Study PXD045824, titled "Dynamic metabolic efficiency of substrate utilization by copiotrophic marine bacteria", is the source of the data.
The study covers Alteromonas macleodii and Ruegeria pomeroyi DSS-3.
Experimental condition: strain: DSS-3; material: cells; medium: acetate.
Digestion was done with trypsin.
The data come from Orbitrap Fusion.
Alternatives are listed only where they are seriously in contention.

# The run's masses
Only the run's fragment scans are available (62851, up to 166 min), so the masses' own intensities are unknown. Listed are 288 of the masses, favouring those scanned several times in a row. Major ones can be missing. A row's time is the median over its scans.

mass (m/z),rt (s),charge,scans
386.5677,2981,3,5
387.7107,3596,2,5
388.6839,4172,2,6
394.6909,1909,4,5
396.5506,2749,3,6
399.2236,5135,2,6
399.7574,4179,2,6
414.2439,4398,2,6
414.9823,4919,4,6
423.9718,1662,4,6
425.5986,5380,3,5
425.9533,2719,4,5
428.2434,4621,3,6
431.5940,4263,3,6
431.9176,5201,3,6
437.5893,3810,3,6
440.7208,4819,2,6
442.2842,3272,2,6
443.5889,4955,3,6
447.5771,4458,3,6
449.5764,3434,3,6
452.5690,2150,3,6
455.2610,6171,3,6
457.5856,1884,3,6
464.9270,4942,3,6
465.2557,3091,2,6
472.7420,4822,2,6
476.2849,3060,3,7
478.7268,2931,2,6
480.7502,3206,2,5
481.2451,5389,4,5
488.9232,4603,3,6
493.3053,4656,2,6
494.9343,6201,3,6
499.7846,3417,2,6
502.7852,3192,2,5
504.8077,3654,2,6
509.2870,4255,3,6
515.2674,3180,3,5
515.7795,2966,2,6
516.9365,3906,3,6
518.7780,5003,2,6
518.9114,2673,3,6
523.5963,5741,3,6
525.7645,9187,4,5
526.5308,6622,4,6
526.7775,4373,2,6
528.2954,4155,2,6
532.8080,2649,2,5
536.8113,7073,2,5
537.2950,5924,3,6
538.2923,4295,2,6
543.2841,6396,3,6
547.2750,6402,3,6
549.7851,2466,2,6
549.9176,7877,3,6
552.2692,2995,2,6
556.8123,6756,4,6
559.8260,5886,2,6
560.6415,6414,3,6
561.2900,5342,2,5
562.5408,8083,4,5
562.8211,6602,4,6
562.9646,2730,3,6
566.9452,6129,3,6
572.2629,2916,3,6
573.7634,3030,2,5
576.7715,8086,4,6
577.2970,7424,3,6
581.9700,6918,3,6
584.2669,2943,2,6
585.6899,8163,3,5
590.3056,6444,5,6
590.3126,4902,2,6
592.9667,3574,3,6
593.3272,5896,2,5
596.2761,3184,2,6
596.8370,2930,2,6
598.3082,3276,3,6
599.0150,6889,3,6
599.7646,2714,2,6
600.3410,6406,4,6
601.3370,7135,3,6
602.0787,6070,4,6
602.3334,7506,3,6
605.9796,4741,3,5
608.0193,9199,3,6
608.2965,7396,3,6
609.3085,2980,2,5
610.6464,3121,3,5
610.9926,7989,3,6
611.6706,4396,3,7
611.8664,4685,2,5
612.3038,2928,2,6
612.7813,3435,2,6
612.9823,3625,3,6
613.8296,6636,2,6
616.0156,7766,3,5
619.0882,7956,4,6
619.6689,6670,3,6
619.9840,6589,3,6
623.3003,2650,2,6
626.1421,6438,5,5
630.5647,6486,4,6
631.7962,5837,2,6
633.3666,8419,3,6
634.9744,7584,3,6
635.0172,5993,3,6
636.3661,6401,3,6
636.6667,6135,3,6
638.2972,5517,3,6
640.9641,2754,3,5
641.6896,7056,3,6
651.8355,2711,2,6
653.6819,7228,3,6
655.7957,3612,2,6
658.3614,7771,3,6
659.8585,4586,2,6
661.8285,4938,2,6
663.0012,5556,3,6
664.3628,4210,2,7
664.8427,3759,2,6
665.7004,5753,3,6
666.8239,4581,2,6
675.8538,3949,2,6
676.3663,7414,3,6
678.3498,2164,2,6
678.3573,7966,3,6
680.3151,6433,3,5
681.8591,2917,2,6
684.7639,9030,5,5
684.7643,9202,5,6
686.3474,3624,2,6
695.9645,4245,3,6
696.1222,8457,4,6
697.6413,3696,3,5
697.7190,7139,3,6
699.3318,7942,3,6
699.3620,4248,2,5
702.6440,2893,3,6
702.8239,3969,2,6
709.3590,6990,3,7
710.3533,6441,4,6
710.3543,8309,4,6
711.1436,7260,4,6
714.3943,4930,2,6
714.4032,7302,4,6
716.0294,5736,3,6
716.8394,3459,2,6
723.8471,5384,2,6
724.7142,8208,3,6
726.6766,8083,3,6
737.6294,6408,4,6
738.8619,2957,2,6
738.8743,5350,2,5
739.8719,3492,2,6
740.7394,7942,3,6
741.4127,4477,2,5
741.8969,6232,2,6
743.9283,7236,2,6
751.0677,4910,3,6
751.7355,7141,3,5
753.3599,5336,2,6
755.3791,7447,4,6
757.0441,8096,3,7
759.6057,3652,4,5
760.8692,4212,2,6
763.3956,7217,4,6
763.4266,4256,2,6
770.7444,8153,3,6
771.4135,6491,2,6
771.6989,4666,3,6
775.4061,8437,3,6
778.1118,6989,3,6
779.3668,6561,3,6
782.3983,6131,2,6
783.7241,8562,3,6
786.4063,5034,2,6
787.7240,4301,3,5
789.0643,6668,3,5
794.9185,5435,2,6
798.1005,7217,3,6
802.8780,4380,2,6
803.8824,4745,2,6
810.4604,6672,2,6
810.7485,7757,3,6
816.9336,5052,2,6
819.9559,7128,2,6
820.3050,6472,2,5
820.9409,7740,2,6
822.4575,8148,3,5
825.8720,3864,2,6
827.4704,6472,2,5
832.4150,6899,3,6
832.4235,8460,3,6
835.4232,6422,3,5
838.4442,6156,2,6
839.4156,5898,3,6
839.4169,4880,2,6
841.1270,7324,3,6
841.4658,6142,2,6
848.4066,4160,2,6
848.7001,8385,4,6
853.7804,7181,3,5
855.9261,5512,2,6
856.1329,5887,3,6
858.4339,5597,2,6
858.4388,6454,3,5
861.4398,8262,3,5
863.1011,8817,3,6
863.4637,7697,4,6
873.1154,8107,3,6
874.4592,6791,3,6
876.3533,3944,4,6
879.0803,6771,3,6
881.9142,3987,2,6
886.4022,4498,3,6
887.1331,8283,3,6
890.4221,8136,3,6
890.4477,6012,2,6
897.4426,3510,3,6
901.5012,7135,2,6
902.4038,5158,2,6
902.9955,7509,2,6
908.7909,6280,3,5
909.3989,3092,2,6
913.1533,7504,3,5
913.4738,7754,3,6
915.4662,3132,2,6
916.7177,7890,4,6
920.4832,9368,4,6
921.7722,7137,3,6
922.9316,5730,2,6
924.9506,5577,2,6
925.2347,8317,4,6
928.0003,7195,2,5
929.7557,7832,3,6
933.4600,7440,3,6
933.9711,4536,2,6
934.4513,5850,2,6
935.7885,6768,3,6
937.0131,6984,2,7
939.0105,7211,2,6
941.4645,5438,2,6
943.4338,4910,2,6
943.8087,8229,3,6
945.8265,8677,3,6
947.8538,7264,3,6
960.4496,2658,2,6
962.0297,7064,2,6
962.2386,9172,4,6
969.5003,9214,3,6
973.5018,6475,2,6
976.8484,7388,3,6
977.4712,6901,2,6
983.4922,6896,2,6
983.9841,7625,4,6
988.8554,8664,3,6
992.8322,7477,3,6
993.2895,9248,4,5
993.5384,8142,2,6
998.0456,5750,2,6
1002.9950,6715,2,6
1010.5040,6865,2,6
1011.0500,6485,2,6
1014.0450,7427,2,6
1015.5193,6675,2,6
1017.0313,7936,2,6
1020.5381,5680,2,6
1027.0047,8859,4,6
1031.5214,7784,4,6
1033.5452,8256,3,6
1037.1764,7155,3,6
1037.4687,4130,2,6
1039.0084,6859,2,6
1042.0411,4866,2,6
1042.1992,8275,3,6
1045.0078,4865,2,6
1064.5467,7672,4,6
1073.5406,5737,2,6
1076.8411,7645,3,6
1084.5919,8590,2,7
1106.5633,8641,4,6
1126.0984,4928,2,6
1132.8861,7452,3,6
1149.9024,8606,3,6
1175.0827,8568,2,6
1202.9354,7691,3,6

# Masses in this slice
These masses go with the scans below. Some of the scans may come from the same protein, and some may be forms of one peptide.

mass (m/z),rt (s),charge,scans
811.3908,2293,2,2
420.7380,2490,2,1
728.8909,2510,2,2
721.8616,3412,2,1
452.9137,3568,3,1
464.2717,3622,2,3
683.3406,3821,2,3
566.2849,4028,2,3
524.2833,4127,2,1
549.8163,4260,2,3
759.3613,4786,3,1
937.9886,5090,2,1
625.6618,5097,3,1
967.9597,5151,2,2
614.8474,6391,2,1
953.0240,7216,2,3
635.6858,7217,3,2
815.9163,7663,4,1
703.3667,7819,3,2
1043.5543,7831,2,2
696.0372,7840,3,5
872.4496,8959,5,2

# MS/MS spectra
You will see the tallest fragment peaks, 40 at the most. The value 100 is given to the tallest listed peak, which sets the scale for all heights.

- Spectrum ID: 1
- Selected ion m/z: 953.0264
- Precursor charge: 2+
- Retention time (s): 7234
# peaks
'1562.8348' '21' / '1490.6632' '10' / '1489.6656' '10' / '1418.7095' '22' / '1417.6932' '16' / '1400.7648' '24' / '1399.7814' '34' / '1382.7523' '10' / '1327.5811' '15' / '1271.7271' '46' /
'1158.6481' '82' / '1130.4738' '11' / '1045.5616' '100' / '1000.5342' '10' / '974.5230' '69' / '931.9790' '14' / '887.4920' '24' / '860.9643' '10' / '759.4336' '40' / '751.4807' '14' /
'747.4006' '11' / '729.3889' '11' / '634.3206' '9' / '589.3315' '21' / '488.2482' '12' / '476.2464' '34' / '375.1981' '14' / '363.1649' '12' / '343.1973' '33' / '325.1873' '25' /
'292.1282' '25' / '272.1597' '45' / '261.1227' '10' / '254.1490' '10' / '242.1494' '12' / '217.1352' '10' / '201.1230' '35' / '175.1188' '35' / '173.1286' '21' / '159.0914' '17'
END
Best candidate: SLAAYQLLASQGLLTAER (99%)
Source protein: Type I secretion outer membrane protein, TolC family (SPO1240, Q5LU19)
Annotation: {"173.1286": "a2", "175.1188": "y1", "201.1230": "b2", "242.1494": "internal QL", "254.1490": "b3-18", "272.1597": "b3", "292.1282": "internal YQ", "325.1873": "b4-18", "343.1973": "b4", "363.1649": "internal AYQ", "375.1981": "y3", "476.2464": "y4", "488.2482": "b5-18", "589.3315": "y5", "634.3206": "b6", "729.3889": "b7-18", "747.4006": "b7", "759.4336": "y7", "887.4920": "y8", "974.5230": "y9", "1000.5342": "b10-18", "1045.5616": "y10", "1158.6481": "y11", "1271.7271": "y12", "1382.7523": "y13-17", "1399.7814": "y13", "1562.8348": "y14"}

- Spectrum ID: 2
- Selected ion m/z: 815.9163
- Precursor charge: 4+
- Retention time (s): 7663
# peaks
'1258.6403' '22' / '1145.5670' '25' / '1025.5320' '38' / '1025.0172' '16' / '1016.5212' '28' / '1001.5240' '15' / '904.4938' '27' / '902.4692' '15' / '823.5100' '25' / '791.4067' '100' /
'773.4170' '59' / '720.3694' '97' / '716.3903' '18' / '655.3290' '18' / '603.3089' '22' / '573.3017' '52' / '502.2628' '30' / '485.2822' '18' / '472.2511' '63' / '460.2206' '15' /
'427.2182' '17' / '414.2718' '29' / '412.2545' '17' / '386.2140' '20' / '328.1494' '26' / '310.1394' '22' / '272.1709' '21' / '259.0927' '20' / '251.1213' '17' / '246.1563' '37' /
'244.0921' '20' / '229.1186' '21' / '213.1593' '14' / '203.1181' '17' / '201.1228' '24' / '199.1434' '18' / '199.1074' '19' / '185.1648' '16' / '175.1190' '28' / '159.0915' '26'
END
Best candidate: no confident match

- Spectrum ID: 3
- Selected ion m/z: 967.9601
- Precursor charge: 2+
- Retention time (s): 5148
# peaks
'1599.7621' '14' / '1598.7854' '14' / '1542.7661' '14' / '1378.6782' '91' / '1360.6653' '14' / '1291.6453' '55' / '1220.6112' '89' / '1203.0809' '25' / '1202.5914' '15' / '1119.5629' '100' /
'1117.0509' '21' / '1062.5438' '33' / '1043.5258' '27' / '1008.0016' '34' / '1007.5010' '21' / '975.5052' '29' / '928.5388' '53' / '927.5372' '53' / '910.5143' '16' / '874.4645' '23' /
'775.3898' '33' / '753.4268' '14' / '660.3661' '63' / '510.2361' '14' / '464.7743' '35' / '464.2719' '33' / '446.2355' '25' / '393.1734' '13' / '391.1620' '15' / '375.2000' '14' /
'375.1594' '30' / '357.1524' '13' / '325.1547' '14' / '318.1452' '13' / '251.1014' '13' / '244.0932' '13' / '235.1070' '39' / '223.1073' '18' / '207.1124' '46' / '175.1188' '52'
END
Best candidate: SFTGYSATGSTVDTLAAER isolated at M+1 (99%)
Source protein: Lipoprotein, putative (SPO3433, Q5LMX9)
Annotation: {"175.1188": "y1", "207.1124": "a2", "223.1073": "internal YS-28", "235.1070": "b2", "251.1014": "internal YS", "318.1452": "b3-18", "375.2000": "y3", "393.1734": "b4", "446.2355": "y4", "660.3661": "y6", "775.3898": "y7", "874.4645": "y8", "975.5052": "y9", "1062.5438": "y10", "1119.5629": "y11", "1202.5914": "y12-18", "1220.6112": "y12", "1291.6453": "y13", "1360.6653": "y14-18", "1378.6782": "y14"}

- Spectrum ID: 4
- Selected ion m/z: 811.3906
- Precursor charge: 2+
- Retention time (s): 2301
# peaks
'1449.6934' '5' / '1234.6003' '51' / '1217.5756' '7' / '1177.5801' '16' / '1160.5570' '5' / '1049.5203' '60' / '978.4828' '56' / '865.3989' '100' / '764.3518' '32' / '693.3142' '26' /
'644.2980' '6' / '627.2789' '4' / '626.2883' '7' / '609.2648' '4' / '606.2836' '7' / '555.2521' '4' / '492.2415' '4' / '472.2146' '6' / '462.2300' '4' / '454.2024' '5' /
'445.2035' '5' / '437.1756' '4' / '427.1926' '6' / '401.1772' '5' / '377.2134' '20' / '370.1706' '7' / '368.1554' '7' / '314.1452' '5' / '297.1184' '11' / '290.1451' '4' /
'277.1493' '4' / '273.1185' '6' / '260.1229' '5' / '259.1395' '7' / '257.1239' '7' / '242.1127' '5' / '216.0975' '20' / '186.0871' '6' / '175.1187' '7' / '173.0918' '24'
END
Best candidate: TASQGQAITASNDTTR (99%)
Source protein: Lipoprotein, putative (SPO3433, Q5LMX9)
Annotation: {"173.0918": "b2", "175.1187": "y1", "186.0871": "internal QG", "216.0975": "internal SQ", "242.1127": "b3-18", "257.1239": "internal GQA", "259.1395": "y2-17", "260.1229": "b3", "273.1185": "internal SQG", "314.1452": "internal QGQ", "370.1706": "b4-18", "377.2134": "y3", "401.1772": "internal SQGQ", "427.1926": "b5-18", "445.2035": "b5", "492.2415": "y4", "555.2521": "b6-18", "606.2836": "y5", "626.2883": "b7-18", "644.2980": "b7", "693.3142": "y6", "764.3518": "y7", "865.3989": "y8", "978.4828": "y9", "1049.5203": "y10", "1160.5570": "y11-17", "1177.5801": "y11", "1217.5756": "y12-17", "1234.6003": "y12", "1449.6934": "y14"}

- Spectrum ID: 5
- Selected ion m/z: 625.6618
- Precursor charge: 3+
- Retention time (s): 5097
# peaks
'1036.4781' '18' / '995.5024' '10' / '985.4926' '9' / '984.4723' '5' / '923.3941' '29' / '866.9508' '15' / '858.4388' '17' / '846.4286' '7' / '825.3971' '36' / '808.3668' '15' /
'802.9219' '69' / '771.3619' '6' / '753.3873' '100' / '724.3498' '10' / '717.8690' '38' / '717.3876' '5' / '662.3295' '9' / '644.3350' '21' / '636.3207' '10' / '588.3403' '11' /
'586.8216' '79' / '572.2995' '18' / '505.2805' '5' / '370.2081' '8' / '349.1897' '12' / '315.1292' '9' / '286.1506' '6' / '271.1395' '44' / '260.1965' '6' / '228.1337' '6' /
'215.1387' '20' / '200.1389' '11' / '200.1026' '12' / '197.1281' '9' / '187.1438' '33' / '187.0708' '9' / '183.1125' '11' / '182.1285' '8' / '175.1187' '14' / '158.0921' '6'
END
Best candidate: AAQVAFDGIREEATLGAR (99%)
Source protein: Type I secretion outer membrane protein, TolC family (SPO1240, Q5LU19)
Annotation: {"158.0921": "y1-17", "175.1187": "y1", "187.1438": "internal TL-28", "197.1281": "internal TL-18", "200.1026": "internal AQ", "200.1389": "internal QV-28", "215.1387": "internal TL", "228.1337": "internal QV", "271.1395": "b3", "286.1506": "y3-17", "370.2081": "b4", "586.8216": "y11^2", "588.3403": "y6", "644.3350": "y12^2", "717.3876": "y7", "717.8690": "y13^2", "753.3873": "y14^2", "802.9219": "y15^2", "846.4286": "y8", "858.4388": "y16-17^2", "866.9508": "y16^2"}

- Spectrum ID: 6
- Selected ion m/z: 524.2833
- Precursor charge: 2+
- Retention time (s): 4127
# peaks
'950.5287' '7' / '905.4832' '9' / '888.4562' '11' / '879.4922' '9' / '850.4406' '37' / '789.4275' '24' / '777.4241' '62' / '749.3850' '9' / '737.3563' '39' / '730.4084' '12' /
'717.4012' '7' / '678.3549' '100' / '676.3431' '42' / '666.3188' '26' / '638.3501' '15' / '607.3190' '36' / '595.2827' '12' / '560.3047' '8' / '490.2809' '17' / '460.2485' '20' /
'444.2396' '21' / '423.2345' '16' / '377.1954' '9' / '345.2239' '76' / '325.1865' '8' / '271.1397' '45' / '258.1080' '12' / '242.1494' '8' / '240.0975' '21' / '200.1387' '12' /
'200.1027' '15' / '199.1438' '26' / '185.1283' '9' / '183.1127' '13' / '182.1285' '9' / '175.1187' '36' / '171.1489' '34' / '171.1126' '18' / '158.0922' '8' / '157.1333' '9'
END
Best candidate: AAQVAFDGIR (99%)
Source protein: Type I secretion outer membrane protein, TolC family (SPO1240, Q5LU19)
Annotation: {"158.0922": "y1-17", "171.1126": "internal VA", "175.1187": "y1", "200.1027": "internal AQ", "271.1397": "b3", "345.2239": "y3", "423.2345": "b5-18", "444.2396": "y8-18^2", "460.2485": "y4", "607.3190": "y5", "678.3549": "y6", "777.4241": "y7", "888.4562": "y8-17", "905.4832": "y8"}

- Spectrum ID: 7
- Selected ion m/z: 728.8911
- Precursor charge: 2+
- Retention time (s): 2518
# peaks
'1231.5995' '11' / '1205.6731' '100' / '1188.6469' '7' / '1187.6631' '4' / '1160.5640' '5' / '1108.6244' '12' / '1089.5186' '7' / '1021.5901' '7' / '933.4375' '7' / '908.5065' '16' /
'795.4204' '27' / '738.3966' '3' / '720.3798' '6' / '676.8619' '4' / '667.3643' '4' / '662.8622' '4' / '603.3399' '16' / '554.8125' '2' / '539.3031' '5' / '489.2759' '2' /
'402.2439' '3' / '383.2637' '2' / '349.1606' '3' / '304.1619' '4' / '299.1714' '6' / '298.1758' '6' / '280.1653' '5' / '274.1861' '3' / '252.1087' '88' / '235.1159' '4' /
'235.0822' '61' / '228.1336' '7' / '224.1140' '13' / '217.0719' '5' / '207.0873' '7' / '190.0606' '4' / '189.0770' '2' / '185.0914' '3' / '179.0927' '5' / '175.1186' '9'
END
Best candidate: NHPSLIGAQHQVR (99%)
Source protein: Type I secretion outer membrane protein, TolC family (SPO1240, Q5LU19)
Annotation: {"175.1186": "y1", "185.0914": "internal PS", "224.1140": "a2", "235.0822": "b2-17", "252.1087": "b2", "274.1861": "y2", "280.1653": "internal PSL-18", "298.1758": "internal PSL", "349.1606": "b3", "402.2439": "y3", "539.3031": "y4", "554.8125": "y10^2", "603.3399": "y11^2", "662.8622": "y12-18^2", "667.3643": "y5", "720.3798": "precursor-17^2", "738.3966": "y6", "795.4204": "y7", "908.5065": "y8", "1021.5901": "y9", "1108.6244": "y10", "1187.6631": "y11-18", "1188.6469": "y11-17", "1205.6731": "y11"}
Probable second peptide in the scan: VQAAGVNNTDVNTR/2 at m/z 729.87, with b2 228.1336, b3 299.1714, y4 489.2759, y8 933.4375, y11 1160.5640, y12 1231.5995

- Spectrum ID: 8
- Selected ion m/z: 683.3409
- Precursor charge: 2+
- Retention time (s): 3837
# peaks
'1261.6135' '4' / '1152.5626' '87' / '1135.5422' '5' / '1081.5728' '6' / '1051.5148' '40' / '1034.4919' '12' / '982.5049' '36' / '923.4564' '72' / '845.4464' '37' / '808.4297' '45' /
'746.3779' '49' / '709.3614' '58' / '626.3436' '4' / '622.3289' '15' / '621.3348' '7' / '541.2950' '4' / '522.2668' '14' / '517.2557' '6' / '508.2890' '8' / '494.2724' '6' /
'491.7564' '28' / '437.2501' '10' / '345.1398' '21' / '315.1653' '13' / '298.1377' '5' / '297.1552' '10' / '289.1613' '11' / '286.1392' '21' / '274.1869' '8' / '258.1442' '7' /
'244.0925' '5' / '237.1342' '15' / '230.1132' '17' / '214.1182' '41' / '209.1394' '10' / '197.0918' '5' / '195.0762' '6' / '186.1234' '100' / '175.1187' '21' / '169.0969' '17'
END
Best candidate: NVTQDVSNAYVR (99%)
Source protein: Type I secretion outer membrane protein, TolC family (SPO1240, Q5LU19)
Annotation: {"175.1187": "y1", "186.1234": "a2", "197.0918": "b2-17", "214.1182": "b2", "230.1132": "internal TQ", "244.0925": "internal QD", "274.1869": "y2", "297.1552": "b3-18", "298.1377": "b3-17", "315.1653": "b3", "345.1398": "internal TQD", "437.2501": "y3", "508.2890": "y4", "517.2557": "y9-18^2", "622.3289": "y5", "709.3614": "y6", "808.4297": "y7", "923.4564": "y8", "1034.4919": "y9-17", "1051.5148": "y9", "1135.5422": "y10-17", "1152.5626": "y10"}

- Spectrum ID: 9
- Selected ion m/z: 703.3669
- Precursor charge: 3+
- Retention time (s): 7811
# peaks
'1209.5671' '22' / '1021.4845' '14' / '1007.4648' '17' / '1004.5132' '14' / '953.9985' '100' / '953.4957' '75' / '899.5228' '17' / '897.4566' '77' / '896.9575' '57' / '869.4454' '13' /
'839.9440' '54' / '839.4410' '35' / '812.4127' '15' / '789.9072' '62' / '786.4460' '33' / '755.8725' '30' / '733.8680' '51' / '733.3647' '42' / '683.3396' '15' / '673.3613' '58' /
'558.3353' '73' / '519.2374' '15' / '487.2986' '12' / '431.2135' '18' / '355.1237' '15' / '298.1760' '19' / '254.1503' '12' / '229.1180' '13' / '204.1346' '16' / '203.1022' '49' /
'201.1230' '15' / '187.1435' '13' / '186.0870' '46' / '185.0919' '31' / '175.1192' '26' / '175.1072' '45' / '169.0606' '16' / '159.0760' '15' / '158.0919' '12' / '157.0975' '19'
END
Best candidate: TTLDVLTAEQDLLDAQLAR with a sodium ion in place of a proton (+21.982 Da) (unlocalised) (90%)
Source protein: Type I secretion outer membrane protein, TolC family (SPO1240, Q5LU19)
Annotation: {"158.0919": "y1-17", "175.1072": "a2", "175.1192": "y1", "185.0919": "b2-18", "201.1230": "internal LD-28", "203.1022": "b2", "229.1180": "internal LD", "298.1760": "b3-18", "431.2135": "b4", "487.2986": "y4", "558.3353": "y5", "673.3613": "y6", "733.3647": "y13^2", "733.8680": "y13^2 iso1", "786.4460": "y7", "789.9072": "y14^2", "839.4410": "y15^2", "839.9440": "y15^2 iso1", "896.9575": "y16^2", "897.4566": "y16^2 iso1", "899.5228": "y8", "953.4957": "y17^2", "953.9985": "y17^2 iso1", "1209.5671": "b11"}

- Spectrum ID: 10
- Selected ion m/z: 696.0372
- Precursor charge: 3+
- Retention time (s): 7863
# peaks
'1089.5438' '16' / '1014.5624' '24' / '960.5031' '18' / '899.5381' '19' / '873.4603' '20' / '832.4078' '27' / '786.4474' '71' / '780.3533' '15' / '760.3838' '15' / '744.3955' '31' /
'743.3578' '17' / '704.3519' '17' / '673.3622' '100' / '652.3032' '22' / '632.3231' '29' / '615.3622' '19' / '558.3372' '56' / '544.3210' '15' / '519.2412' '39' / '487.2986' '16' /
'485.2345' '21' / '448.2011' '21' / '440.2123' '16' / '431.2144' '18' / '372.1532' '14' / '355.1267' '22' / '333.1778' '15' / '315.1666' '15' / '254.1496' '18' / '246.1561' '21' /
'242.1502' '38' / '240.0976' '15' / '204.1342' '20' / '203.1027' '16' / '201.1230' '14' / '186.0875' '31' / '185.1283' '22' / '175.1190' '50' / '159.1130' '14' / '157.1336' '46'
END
Against scan 9, this peptide measures about 21.99 Da lighter. Shared peaks include that scan's b2, b4, y1, y4, y5, y6, y7 and y8.
Best candidate: TTLDVLTAEQDLLDAQLAR (99%)
Source protein: Type I secretion outer membrane protein, TolC family (SPO1240, Q5LU19)
Annotation: {"175.1190": "y1", "203.1027": "b2", "246.1561": "y2", "431.2144": "b4", "487.2986": "y4", "558.3372": "y5", "673.3622": "y6", "786.4474": "y7", "899.5381": "y8", "1014.5624": "y9"}
Probable second peptide in the scan: ANADLIGTIQESLQIADEGK/3 at m/z 696.03, with b2 186.0875, y2 204.1342, y3 333.1778, b4 372.1532, y4 448.2011, b5 485.2345, y5 519.2412, y6 632.3231, y7 760.3838, y9 960.5031, y10 1089.5438

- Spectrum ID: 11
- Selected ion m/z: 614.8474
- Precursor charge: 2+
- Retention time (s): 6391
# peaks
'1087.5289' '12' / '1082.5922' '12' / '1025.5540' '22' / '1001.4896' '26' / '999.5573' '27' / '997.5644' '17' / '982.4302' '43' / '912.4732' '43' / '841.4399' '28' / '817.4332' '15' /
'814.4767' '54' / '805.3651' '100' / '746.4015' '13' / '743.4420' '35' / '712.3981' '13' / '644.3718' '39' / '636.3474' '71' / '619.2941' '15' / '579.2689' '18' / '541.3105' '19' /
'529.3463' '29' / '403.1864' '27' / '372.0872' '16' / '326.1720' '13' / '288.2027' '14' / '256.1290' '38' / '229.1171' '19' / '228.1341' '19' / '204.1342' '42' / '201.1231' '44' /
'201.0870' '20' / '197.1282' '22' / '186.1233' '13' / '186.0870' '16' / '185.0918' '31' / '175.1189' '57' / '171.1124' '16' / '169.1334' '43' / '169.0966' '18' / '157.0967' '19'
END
Best candidate: DLDRVLEALGK (99%)
Source protein: Type I secretion outer membrane protein, TolC family (SPO1240, Q5LU19)
Annotation: {"186.1233": "y2-18", "201.1231": "a2", "204.1342": "y2", "229.1171": "b2", "712.3981": "b6", "841.4399": "b7", "912.4732": "b8", "997.5644": "a9", "1025.5540": "b9", "1082.5922": "b10"}
Probable second peptide in the scan: GGLGQAVDQLLR/2 at m/z 613.85, with y1 175.1189, b3 228.1341, y2 288.2027, y4 529.3463, y5 644.3718, y6 743.4420, y7 814.4767, y9 999.5573

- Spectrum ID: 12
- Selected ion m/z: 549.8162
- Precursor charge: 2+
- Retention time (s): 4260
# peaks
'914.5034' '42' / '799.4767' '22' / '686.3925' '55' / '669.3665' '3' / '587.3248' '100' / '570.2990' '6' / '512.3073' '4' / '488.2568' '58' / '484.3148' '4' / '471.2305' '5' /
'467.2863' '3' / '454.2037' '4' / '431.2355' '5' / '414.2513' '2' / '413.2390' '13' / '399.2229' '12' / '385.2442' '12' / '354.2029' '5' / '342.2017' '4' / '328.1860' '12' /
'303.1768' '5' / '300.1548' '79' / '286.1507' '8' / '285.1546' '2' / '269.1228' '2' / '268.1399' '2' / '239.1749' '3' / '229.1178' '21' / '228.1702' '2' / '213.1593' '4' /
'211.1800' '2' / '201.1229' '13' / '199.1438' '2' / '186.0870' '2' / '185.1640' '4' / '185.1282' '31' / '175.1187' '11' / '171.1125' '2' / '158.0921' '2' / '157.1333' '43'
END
Best candidate: ALDLVVGQQR (99%)
Source protein: Type I secretion outer membrane protein, TolC family (SPO1240, Q5LU19)
Annotation: {"157.1333": "a2", "158.0921": "y1-17", "175.1187": "y1", "185.1282": "b2", "185.1640": "internal LV-28", "186.0870": "internal GQ", "199.1438": "internal VV", "201.1229": "internal LD-28", "213.1593": "internal LV", "229.1178": "internal LD", "285.1546": "internal VGQ", "286.1507": "y2-17", "300.1548": "b3", "303.1768": "y2", "328.1860": "internal DLV", "342.2017": "internal LDL", "385.2442": "a4", "413.2390": "b4", "431.2355": "y3", "471.2305": "y4-17", "484.3148": "a5", "488.2568": "y4", "512.3073": "b5", "570.2990": "y5-17", "587.3248": "y5", "669.3665": "y6-17", "686.3925": "y6", "799.4767": "y7", "914.5034": "y8"}

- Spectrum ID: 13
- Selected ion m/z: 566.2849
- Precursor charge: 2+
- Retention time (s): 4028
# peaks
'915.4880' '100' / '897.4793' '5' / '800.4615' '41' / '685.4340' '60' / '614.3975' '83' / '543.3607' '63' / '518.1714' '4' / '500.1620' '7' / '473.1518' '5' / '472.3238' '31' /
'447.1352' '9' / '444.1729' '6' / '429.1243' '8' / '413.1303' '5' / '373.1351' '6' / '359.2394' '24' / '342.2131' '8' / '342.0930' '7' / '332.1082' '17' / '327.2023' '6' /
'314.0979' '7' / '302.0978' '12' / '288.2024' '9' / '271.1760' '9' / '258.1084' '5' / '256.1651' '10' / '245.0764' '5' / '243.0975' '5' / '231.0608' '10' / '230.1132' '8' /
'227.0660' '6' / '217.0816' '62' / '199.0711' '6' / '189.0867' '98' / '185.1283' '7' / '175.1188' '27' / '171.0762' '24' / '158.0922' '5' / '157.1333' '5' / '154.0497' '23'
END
Best candidate: SEDDAAALALR (99%)
Source protein: Type I secretion outer membrane protein, TolC family (SPO1240, Q5LU19)
Annotation: {"157.1333": "internal AL-28", "158.0922": "y1-17", "175.1188": "y1", "185.1283": "internal AL", "189.0867": "a2", "199.0711": "b2-18", "217.0816": "b2", "227.0660": "internal ED-18", "231.0608": "internal DD", "245.0764": "internal ED", "256.1651": "internal AAL", "258.1084": "internal DAA", "271.1760": "y2-17", "288.2024": "y2", "302.0978": "internal DDA", "314.0979": "b3-18", "327.2023": "internal AAAL", "332.1082": "b3", "342.2131": "y3-17", "359.2394": "y3", "373.1351": "internal DDAA", "429.1243": "b4-18", "447.1352": "b4", "472.3238": "y4", "500.1620": "b5-18", "518.1714": "b5", "543.3607": "y5", "614.3975": "y6", "685.4340": "y7", "800.4615": "y8", "897.4793": "y9-18", "915.4880": "y9"}

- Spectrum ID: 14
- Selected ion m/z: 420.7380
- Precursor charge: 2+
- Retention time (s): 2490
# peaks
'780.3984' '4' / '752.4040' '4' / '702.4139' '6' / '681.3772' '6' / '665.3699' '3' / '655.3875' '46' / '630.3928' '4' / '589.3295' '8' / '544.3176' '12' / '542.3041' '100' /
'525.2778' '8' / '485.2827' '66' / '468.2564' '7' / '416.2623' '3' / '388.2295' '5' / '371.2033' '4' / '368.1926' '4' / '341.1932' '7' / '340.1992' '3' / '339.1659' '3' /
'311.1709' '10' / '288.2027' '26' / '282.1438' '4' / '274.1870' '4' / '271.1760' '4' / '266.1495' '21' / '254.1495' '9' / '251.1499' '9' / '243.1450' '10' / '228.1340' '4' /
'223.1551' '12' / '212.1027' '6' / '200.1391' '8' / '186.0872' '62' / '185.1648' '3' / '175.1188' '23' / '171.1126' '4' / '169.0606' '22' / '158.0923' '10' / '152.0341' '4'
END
Best candidate: ANLGPNVR (99%)
Source protein: Type I secretion outer membrane protein, TolC family (SPO1240, Q5LU19)
Annotation: {"158.0923": "a2", "169.0606": "b2-17", "171.1126": "internal LG", "175.1188": "y1", "186.0872": "b2", "200.1391": "internal NL-28", "212.1027": "internal PN", "228.1340": "internal NL", "243.1450": "y4^2", "271.1760": "a3", "274.1870": "y2", "282.1438": "b3-17", "311.1709": "internal PNV", "339.1659": "b4-17", "368.1926": "internal GPNV", "371.2033": "y3-17", "388.2295": "y3", "468.2564": "y4-17", "485.2827": "y4", "525.2778": "y5-17", "542.3041": "y5", "655.3875": "y6", "752.4040": "y7-17"}

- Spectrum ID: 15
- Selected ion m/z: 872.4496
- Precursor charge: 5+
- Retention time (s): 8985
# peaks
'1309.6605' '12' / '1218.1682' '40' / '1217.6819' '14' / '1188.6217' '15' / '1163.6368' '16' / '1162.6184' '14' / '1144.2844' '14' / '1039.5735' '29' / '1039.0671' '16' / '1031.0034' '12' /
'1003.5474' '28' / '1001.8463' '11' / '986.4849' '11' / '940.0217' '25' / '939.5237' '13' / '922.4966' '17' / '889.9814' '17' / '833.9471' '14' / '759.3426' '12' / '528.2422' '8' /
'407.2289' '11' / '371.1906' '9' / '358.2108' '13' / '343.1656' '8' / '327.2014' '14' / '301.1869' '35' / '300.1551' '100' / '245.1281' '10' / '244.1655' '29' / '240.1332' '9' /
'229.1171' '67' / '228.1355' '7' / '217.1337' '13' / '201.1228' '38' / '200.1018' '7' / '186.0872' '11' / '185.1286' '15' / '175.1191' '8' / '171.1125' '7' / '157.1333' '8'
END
Best candidate: none found

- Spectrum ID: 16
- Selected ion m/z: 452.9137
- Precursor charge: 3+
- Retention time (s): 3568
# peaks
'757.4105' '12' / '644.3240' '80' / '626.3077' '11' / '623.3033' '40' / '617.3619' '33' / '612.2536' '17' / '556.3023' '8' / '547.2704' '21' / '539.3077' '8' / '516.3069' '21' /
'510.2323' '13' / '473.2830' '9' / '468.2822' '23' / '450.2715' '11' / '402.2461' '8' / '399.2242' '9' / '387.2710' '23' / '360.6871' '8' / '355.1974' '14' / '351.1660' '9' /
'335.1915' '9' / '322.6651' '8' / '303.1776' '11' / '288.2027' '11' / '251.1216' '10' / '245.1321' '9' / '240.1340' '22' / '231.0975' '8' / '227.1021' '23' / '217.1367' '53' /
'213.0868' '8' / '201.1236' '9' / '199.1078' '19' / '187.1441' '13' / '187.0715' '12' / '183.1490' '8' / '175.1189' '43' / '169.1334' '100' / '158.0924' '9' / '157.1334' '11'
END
Best candidate: LMPEKLPPDTSK isolated at M+1 (90%)
Source protein: Propionyl-CoA carboxylase alpha chain (pccA, Q5LUF3)
Annotation: {"217.1367": "a2", "245.1321": "b2", "322.6651": "y6^2", "335.1915": "y3", "355.1974": "internal PEK", "468.2822": "internal PEKL", "547.2704": "y5", "556.3023": "y10^2", "626.3077": "y6-18", "644.3240": "y6", "757.4105": "y7"}

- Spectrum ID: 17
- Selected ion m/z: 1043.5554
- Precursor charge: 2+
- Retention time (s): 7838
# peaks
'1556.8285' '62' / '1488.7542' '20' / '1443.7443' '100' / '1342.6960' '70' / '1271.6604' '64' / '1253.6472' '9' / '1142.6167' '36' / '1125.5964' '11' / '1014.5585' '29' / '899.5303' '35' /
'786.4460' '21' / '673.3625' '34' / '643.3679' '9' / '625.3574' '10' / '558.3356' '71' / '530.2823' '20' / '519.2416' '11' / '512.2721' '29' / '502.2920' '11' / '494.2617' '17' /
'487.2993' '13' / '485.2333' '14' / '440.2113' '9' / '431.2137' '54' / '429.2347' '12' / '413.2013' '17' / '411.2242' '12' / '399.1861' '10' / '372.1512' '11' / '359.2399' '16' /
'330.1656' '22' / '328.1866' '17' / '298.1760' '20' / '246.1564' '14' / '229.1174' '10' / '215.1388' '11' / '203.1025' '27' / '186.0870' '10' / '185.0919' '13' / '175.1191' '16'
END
Same neutral mass as scan 10, at another charge and at about the same time. Recurring here: scan 10's y1, y2, y4, y5, y6, y7, y8 and y9.
Best candidate: TTLDVLTAEQDLLDAQLAR (99%)
Source protein: Type I secretion outer membrane protein, TolC family (SPO1240, Q5LU19)
Annotation: {"175.1191": "y1", "185.0919": "b2-18", "203.1025": "b2", "215.1388": "internal TL", "229.1174": "internal LD", "246.1564": "y2", "298.1760": "b3-18", "328.1866": "internal LDV", "330.1656": "internal TLD", "359.2399": "y3", "413.2013": "b4-18", "429.2347": "internal TLDV", "431.2137": "b4", "487.2993": "y4", "512.2721": "b5-18", "530.2823": "b5", "558.3356": "y5", "625.3574": "b6-18", "643.3679": "b6", "673.3625": "y6", "786.4460": "y7", "899.5303": "y8", "1014.5585": "y9", "1125.5964": "y10-17", "1142.6167": "y10", "1253.6472": "y11-18", "1271.6604": "y11", "1342.6960": "y12", "1443.7443": "y13", "1556.8285": "y14"}
Probable second peptide in the scan: ANADLIGTIQESLQIADEGK/2 at m/z 1043.54, with b2 186.0870, b4 372.1512, b5 485.2333, y5 519.2416, y14 1488.7542

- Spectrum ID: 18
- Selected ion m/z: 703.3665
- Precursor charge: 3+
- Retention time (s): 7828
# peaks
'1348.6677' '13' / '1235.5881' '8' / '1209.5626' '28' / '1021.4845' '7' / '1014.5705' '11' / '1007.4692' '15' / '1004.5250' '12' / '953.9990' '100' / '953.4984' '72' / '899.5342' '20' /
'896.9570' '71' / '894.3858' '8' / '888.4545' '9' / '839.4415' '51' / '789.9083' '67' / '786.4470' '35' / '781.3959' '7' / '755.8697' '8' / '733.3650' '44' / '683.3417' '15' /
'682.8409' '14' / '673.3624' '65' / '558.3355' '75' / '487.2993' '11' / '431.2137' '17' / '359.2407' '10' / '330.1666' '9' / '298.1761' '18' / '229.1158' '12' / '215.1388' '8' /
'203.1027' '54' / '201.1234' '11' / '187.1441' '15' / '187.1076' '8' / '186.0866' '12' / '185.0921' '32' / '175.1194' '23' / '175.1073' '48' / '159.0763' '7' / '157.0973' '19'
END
Same precursor as scan 9 and at about the same time. Shared peaks include that scan's y6, y7, y8, y13^2, y14^2, y15^2, y16^2 and y17^2.
Best candidate: TTLDVLTAEQDLLDAQLAR with a sodium ion in place of a proton (+21.982 Da) (unlocalised) (90%)
Source protein: Type I secretion outer membrane protein, TolC family (SPO1240, Q5LU19)
Annotation: {"175.1073": "a2", "175.1194": "y1", "185.0921": "b2-18", "187.1441": "internal TL-28", "203.1027": "b2", "215.1388": "internal TL", "298.1761": "b3-18", "330.1666": "internal TLD", "359.2407": "y3", "431.2137": "b4", "487.2993": "y4", "558.3355": "y5", "673.3624": "y6", "682.8409": "y12^2", "683.3417": "y12^2 iso1", "733.3650": "y13^2", "781.3959": "y14-17^2", "786.4470": "y7", "789.9083": "y14^2", "839.4415": "y15^2", "896.9570": "y16^2", "899.5342": "y8", "953.4984": "y17^2", "953.9990": "y17^2 iso1", "1209.5626": "b11"}

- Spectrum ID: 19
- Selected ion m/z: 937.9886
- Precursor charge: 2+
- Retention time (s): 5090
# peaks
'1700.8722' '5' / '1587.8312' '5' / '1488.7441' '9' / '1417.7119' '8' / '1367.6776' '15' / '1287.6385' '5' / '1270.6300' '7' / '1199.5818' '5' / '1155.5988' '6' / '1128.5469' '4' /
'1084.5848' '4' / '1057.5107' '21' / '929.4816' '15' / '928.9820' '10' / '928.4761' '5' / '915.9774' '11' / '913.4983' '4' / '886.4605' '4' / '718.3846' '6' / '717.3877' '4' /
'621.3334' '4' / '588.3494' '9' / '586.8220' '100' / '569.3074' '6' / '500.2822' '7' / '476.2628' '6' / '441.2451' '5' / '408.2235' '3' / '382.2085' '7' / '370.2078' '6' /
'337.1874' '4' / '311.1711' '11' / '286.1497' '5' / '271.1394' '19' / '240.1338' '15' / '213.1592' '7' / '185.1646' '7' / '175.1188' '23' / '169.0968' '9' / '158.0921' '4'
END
Same neutral mass as scan 5, at another charge and at about the same time. Recurring here: that scan's b3, b4, y1, y6, y7 and y11^2.
Best candidate: AAQVAFDGIREEATLGAR (90%)
Source protein: Type I secretion outer membrane protein, TolC family (SPO1240, Q5LU19)
Annotation: {"158.0921": "y1-17", "175.1188": "y1", "271.1394": "b3", "286.1497": "y3-17", "370.2078": "b4", "441.2451": "b5", "500.2822": "y5-17", "586.8220": "y11^2", "588.3494": "y6", "717.3877": "y7", "928.9820": "precursor-18^2", "929.4816": "precursor-17^2", "1287.6385": "b12", "1417.7119": "y13-17", "1488.7441": "y14-17", "1700.8722": "b17"}

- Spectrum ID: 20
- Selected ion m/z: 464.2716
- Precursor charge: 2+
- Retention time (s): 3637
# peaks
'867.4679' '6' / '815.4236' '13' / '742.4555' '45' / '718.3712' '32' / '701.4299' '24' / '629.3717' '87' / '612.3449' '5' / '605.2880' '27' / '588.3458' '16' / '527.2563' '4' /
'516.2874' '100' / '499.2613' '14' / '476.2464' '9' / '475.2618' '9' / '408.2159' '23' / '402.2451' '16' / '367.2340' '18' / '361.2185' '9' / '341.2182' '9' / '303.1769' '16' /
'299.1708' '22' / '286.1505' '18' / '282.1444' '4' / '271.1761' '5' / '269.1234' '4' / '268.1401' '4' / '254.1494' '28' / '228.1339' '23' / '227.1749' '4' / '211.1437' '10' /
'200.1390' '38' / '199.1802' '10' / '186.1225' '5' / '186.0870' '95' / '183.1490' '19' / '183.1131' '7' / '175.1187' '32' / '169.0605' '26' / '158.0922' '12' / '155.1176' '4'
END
Best candidate: ANLLNVQR (99%)
Source protein: Type I secretion outer membrane protein, TolC family (SPO1240, Q5LU19)
Annotation: {"158.0922": "a2", "169.0605": "b2-17", "175.1187": "y1", "186.0870": "b2", "199.1802": "internal LL-28", "200.1390": "internal NL-28", "227.1749": "internal LL", "228.1339": "internal NL", "271.1761": "a3", "282.1444": "b3-17", "286.1505": "y2-17", "299.1708": "b3", "303.1769": "y2", "341.2182": "internal NLL", "402.2451": "y3", "499.2613": "y4-17", "516.2874": "y4", "612.3449": "y5-17", "629.3717": "y5", "742.4555": "y6"}
Probable second peptide in the scan: LPLEDVSR/2 at m/z 464.76, with b2 211.1437, y3 361.2185, y4 476.2464, y5 605.2880, y6 718.3712, y7 815.4236

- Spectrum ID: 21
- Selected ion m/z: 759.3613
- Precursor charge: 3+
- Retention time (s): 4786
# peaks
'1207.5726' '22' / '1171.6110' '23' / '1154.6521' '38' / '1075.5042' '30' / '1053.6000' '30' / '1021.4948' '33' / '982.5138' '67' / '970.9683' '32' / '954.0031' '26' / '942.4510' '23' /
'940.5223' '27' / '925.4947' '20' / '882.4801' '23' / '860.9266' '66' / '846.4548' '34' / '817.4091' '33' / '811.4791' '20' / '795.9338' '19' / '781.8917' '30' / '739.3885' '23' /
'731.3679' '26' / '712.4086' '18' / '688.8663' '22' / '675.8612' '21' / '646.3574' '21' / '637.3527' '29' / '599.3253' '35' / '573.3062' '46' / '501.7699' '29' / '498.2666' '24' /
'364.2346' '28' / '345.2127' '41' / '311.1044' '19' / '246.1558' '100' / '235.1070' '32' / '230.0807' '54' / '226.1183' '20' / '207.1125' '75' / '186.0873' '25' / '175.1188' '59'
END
Best candidate: SFTGYSATGSTVDTLAAERDAR (90%)
Source protein: Lipoprotein, putative (SPO3433, Q5LMX9)
Annotation: {"175.1188": "y1", "207.1125": "a2", "235.1070": "b2", "246.1558": "y2", "501.7699": "y9^2", "731.3679": "y14^2", "781.8917": "y15^2", "817.4091": "y16^2", "860.9266": "y17^2", "942.4510": "y18^2", "970.9683": "y19^2", "1021.4948": "y20^2"}

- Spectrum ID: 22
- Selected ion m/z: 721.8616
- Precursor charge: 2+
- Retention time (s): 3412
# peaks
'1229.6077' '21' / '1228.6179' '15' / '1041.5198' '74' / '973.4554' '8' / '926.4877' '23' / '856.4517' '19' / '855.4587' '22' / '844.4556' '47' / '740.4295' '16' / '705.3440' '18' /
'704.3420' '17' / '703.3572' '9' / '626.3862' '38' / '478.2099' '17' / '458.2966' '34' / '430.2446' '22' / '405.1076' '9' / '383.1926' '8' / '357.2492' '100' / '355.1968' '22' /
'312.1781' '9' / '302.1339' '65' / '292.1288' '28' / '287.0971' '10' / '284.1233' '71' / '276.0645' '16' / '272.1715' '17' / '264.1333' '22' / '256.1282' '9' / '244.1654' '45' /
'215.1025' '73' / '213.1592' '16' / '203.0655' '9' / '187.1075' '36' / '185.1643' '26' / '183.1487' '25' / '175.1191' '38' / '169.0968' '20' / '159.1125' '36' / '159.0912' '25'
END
Best candidate: no peptide assigned

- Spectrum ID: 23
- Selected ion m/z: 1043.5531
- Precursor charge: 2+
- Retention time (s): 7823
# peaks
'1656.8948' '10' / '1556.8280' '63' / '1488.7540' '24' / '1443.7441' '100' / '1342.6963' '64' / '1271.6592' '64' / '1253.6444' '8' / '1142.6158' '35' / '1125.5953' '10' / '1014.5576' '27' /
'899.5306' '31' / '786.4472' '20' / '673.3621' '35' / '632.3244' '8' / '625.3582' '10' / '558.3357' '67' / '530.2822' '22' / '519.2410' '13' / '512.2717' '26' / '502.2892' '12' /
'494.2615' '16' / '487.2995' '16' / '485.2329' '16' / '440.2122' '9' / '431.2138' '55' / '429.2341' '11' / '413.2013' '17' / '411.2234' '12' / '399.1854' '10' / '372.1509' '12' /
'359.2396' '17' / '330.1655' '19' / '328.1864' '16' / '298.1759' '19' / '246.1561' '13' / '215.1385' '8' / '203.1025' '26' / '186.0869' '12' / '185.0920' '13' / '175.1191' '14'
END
The same neutral mass as scan 10, at another charge. The peaks in common include scan 10's y1, y2, y4, y5, y6, y7, y8 and y9.
Best candidate: TTLDVLTAEQDLLDAQLAR (99%)
Source protein: Type I secretion outer membrane protein, TolC family (SPO1240, Q5LU19)
Annotation: {"175.1191": "y1", "185.0920": "b2-18", "203.1025": "b2", "215.1385": "internal TL", "246.1561": "y2", "298.1759": "b3-18", "328.1864": "internal LDV", "330.1655": "internal TLD", "359.2396": "y3", "413.2013": "b4-18", "429.2341": "internal TLDV", "431.2138": "b4", "487.2995": "y4", "502.2892": "a5", "512.2717": "b5-18", "530.2822": "b5", "558.3357": "y5", "625.3582": "b6-18", "673.3621": "y6", "786.4472": "y7", "899.5306": "y8", "1014.5576": "y9", "1125.5953": "y10-17", "1142.6158": "y10", "1253.6444": "y11-18", "1271.6592": "y11", "1342.6963": "y12", "1443.7441": "y13", "1556.8280": "y14"}
Probable second peptide in the scan: ANADLIGTIQESLQIADEGK/2 at m/z 1043.54, with b2 186.0869, b4 372.1509, b5 485.2329, y5 519.2410, y6 632.3244, y14 1488.7540

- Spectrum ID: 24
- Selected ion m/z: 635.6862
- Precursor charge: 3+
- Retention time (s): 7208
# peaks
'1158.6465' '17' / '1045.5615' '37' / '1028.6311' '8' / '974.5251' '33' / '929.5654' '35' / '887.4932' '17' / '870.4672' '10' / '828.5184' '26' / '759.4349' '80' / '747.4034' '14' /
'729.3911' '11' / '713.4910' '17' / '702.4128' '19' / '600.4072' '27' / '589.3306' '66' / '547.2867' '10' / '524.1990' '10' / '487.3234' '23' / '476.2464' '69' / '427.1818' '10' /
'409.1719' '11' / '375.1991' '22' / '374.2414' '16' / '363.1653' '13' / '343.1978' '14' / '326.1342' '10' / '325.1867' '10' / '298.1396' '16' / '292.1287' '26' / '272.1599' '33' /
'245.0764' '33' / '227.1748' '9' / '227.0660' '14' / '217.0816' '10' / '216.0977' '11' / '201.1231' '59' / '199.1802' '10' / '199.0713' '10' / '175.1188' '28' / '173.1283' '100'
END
Same neutral mass as scan 1, at another charge and at about the same time. The peaks in common include that scan's y3, y4, y5, y7, y8, y9, y10 and y11.
Best candidate: SLAAYQLLASQGLLTAER (99%)
Source protein: Type I secretion outer membrane protein, TolC family (SPO1240, Q5LU19)
Annotation: {"173.1283": "a2", "175.1188": "y1", "199.1802": "internal LL-28", "201.1231": "b2", "216.0977": "internal SQ", "227.1748": "internal LL", "272.1599": "b3", "292.1287": "internal YQ", "325.1867": "b4-18", "343.1978": "b4", "363.1653": "internal AYQ", "375.1991": "y3", "476.2464": "y4", "589.3306": "y5", "702.4128": "y6", "729.3911": "b7-18", "747.4034": "b7", "759.4349": "y7", "870.4672": "y8-17", "887.4932": "y8", "974.5251": "y9", "1045.5615": "y10", "1158.6465": "y11"}

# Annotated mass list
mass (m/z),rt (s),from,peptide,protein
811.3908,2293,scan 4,TASQGQAITASNDTTR,"Lipoprotein, putative (Q5LMX9)"
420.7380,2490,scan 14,ANLGPNVR,"Type I secretion outer membrane protein, TolC family (Q5LU19)"
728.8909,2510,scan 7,NHPSLIGAQHQVR,"Type I secretion outer membrane protein, TolC family (Q5LU19)"
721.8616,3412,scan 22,unknown,-
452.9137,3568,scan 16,LMPEKLPPDTSK isolated at M+1,pccA
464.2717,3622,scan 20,ANLLNVQR,"Type I secretion outer membrane protein, TolC family (Q5LU19)"
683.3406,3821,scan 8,NVTQDVSNAYVR,"Type I secretion outer membrane protein, TolC family (Q5LU19)"
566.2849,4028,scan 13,SEDDAAALALR,"Type I secretion outer membrane protein, TolC family (Q5LU19)"
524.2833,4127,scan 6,AAQVAFDGIR,"Type I secretion outer membrane protein, TolC family (Q5LU19)"
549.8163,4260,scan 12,ALDLVVGQQR,"Type I secretion outer membrane protein, TolC family (Q5LU19)"
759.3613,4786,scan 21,SFTGYSATGSTVDTLAAERDAR,"Lipoprotein, putative (Q5LMX9)"
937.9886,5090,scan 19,AAQVAFDGIREEATLGAR,"Type I secretion outer membrane protein, TolC family (Q5LU19)"
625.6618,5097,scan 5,AAQVAFDGIREEATLGAR,"Type I secretion outer membrane protein, TolC family (Q5LU19)"
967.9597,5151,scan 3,SFTGYSATGSTVDTLAAER isolated at M+1,"Lipoprotein, putative (Q5LMX9)"
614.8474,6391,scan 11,DLDRVLEALGK,"Type I secretion outer membrane protein, TolC family (Q5LU19)"
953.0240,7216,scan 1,SLAAYQLLASQGLLTAER,"Type I secretion outer membrane protein, TolC family (Q5LU19)"
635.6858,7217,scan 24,SLAAYQLLASQGLLTAER,"Type I secretion outer membrane protein, TolC family (Q5LU19)"
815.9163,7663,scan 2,unknown,-
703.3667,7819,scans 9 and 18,TTLDVLTAEQDLLDAQLAR with a sodium ion in place of a proton (+21.982 Da); the site is not settled,"Type I secretion outer membrane protein, TolC family (Q5LU19)"
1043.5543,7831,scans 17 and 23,TTLDVLTAEQDLLDAQLAR,"Type I secretion outer membrane protein, TolC family (Q5LU19)"
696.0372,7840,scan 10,TTLDVLTAEQDLLDAQLAR,"Type I secretion outer membrane protein, TolC family (Q5LU19)"
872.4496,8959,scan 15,unknown,-

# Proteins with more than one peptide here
- Scans 1, 5, 6, 7, 8, 9, 10, 11, 12, 13, 14, 17, 18, 19, 20, 23 and 24: 11 peptides of Type I secretion outer membrane protein, TolC family (SPO1240, Q5LU19). These scans cover residues 241-282, 334-353, 370-406, 414-431 and 461-471 of its 472 residues.
- Scans 3, 4 and 21: 3 peptides of Lipoprotein, putative (SPO3433, Q5LMX9). These scans cover residues 77-92 and 119-140 of its 163 residues.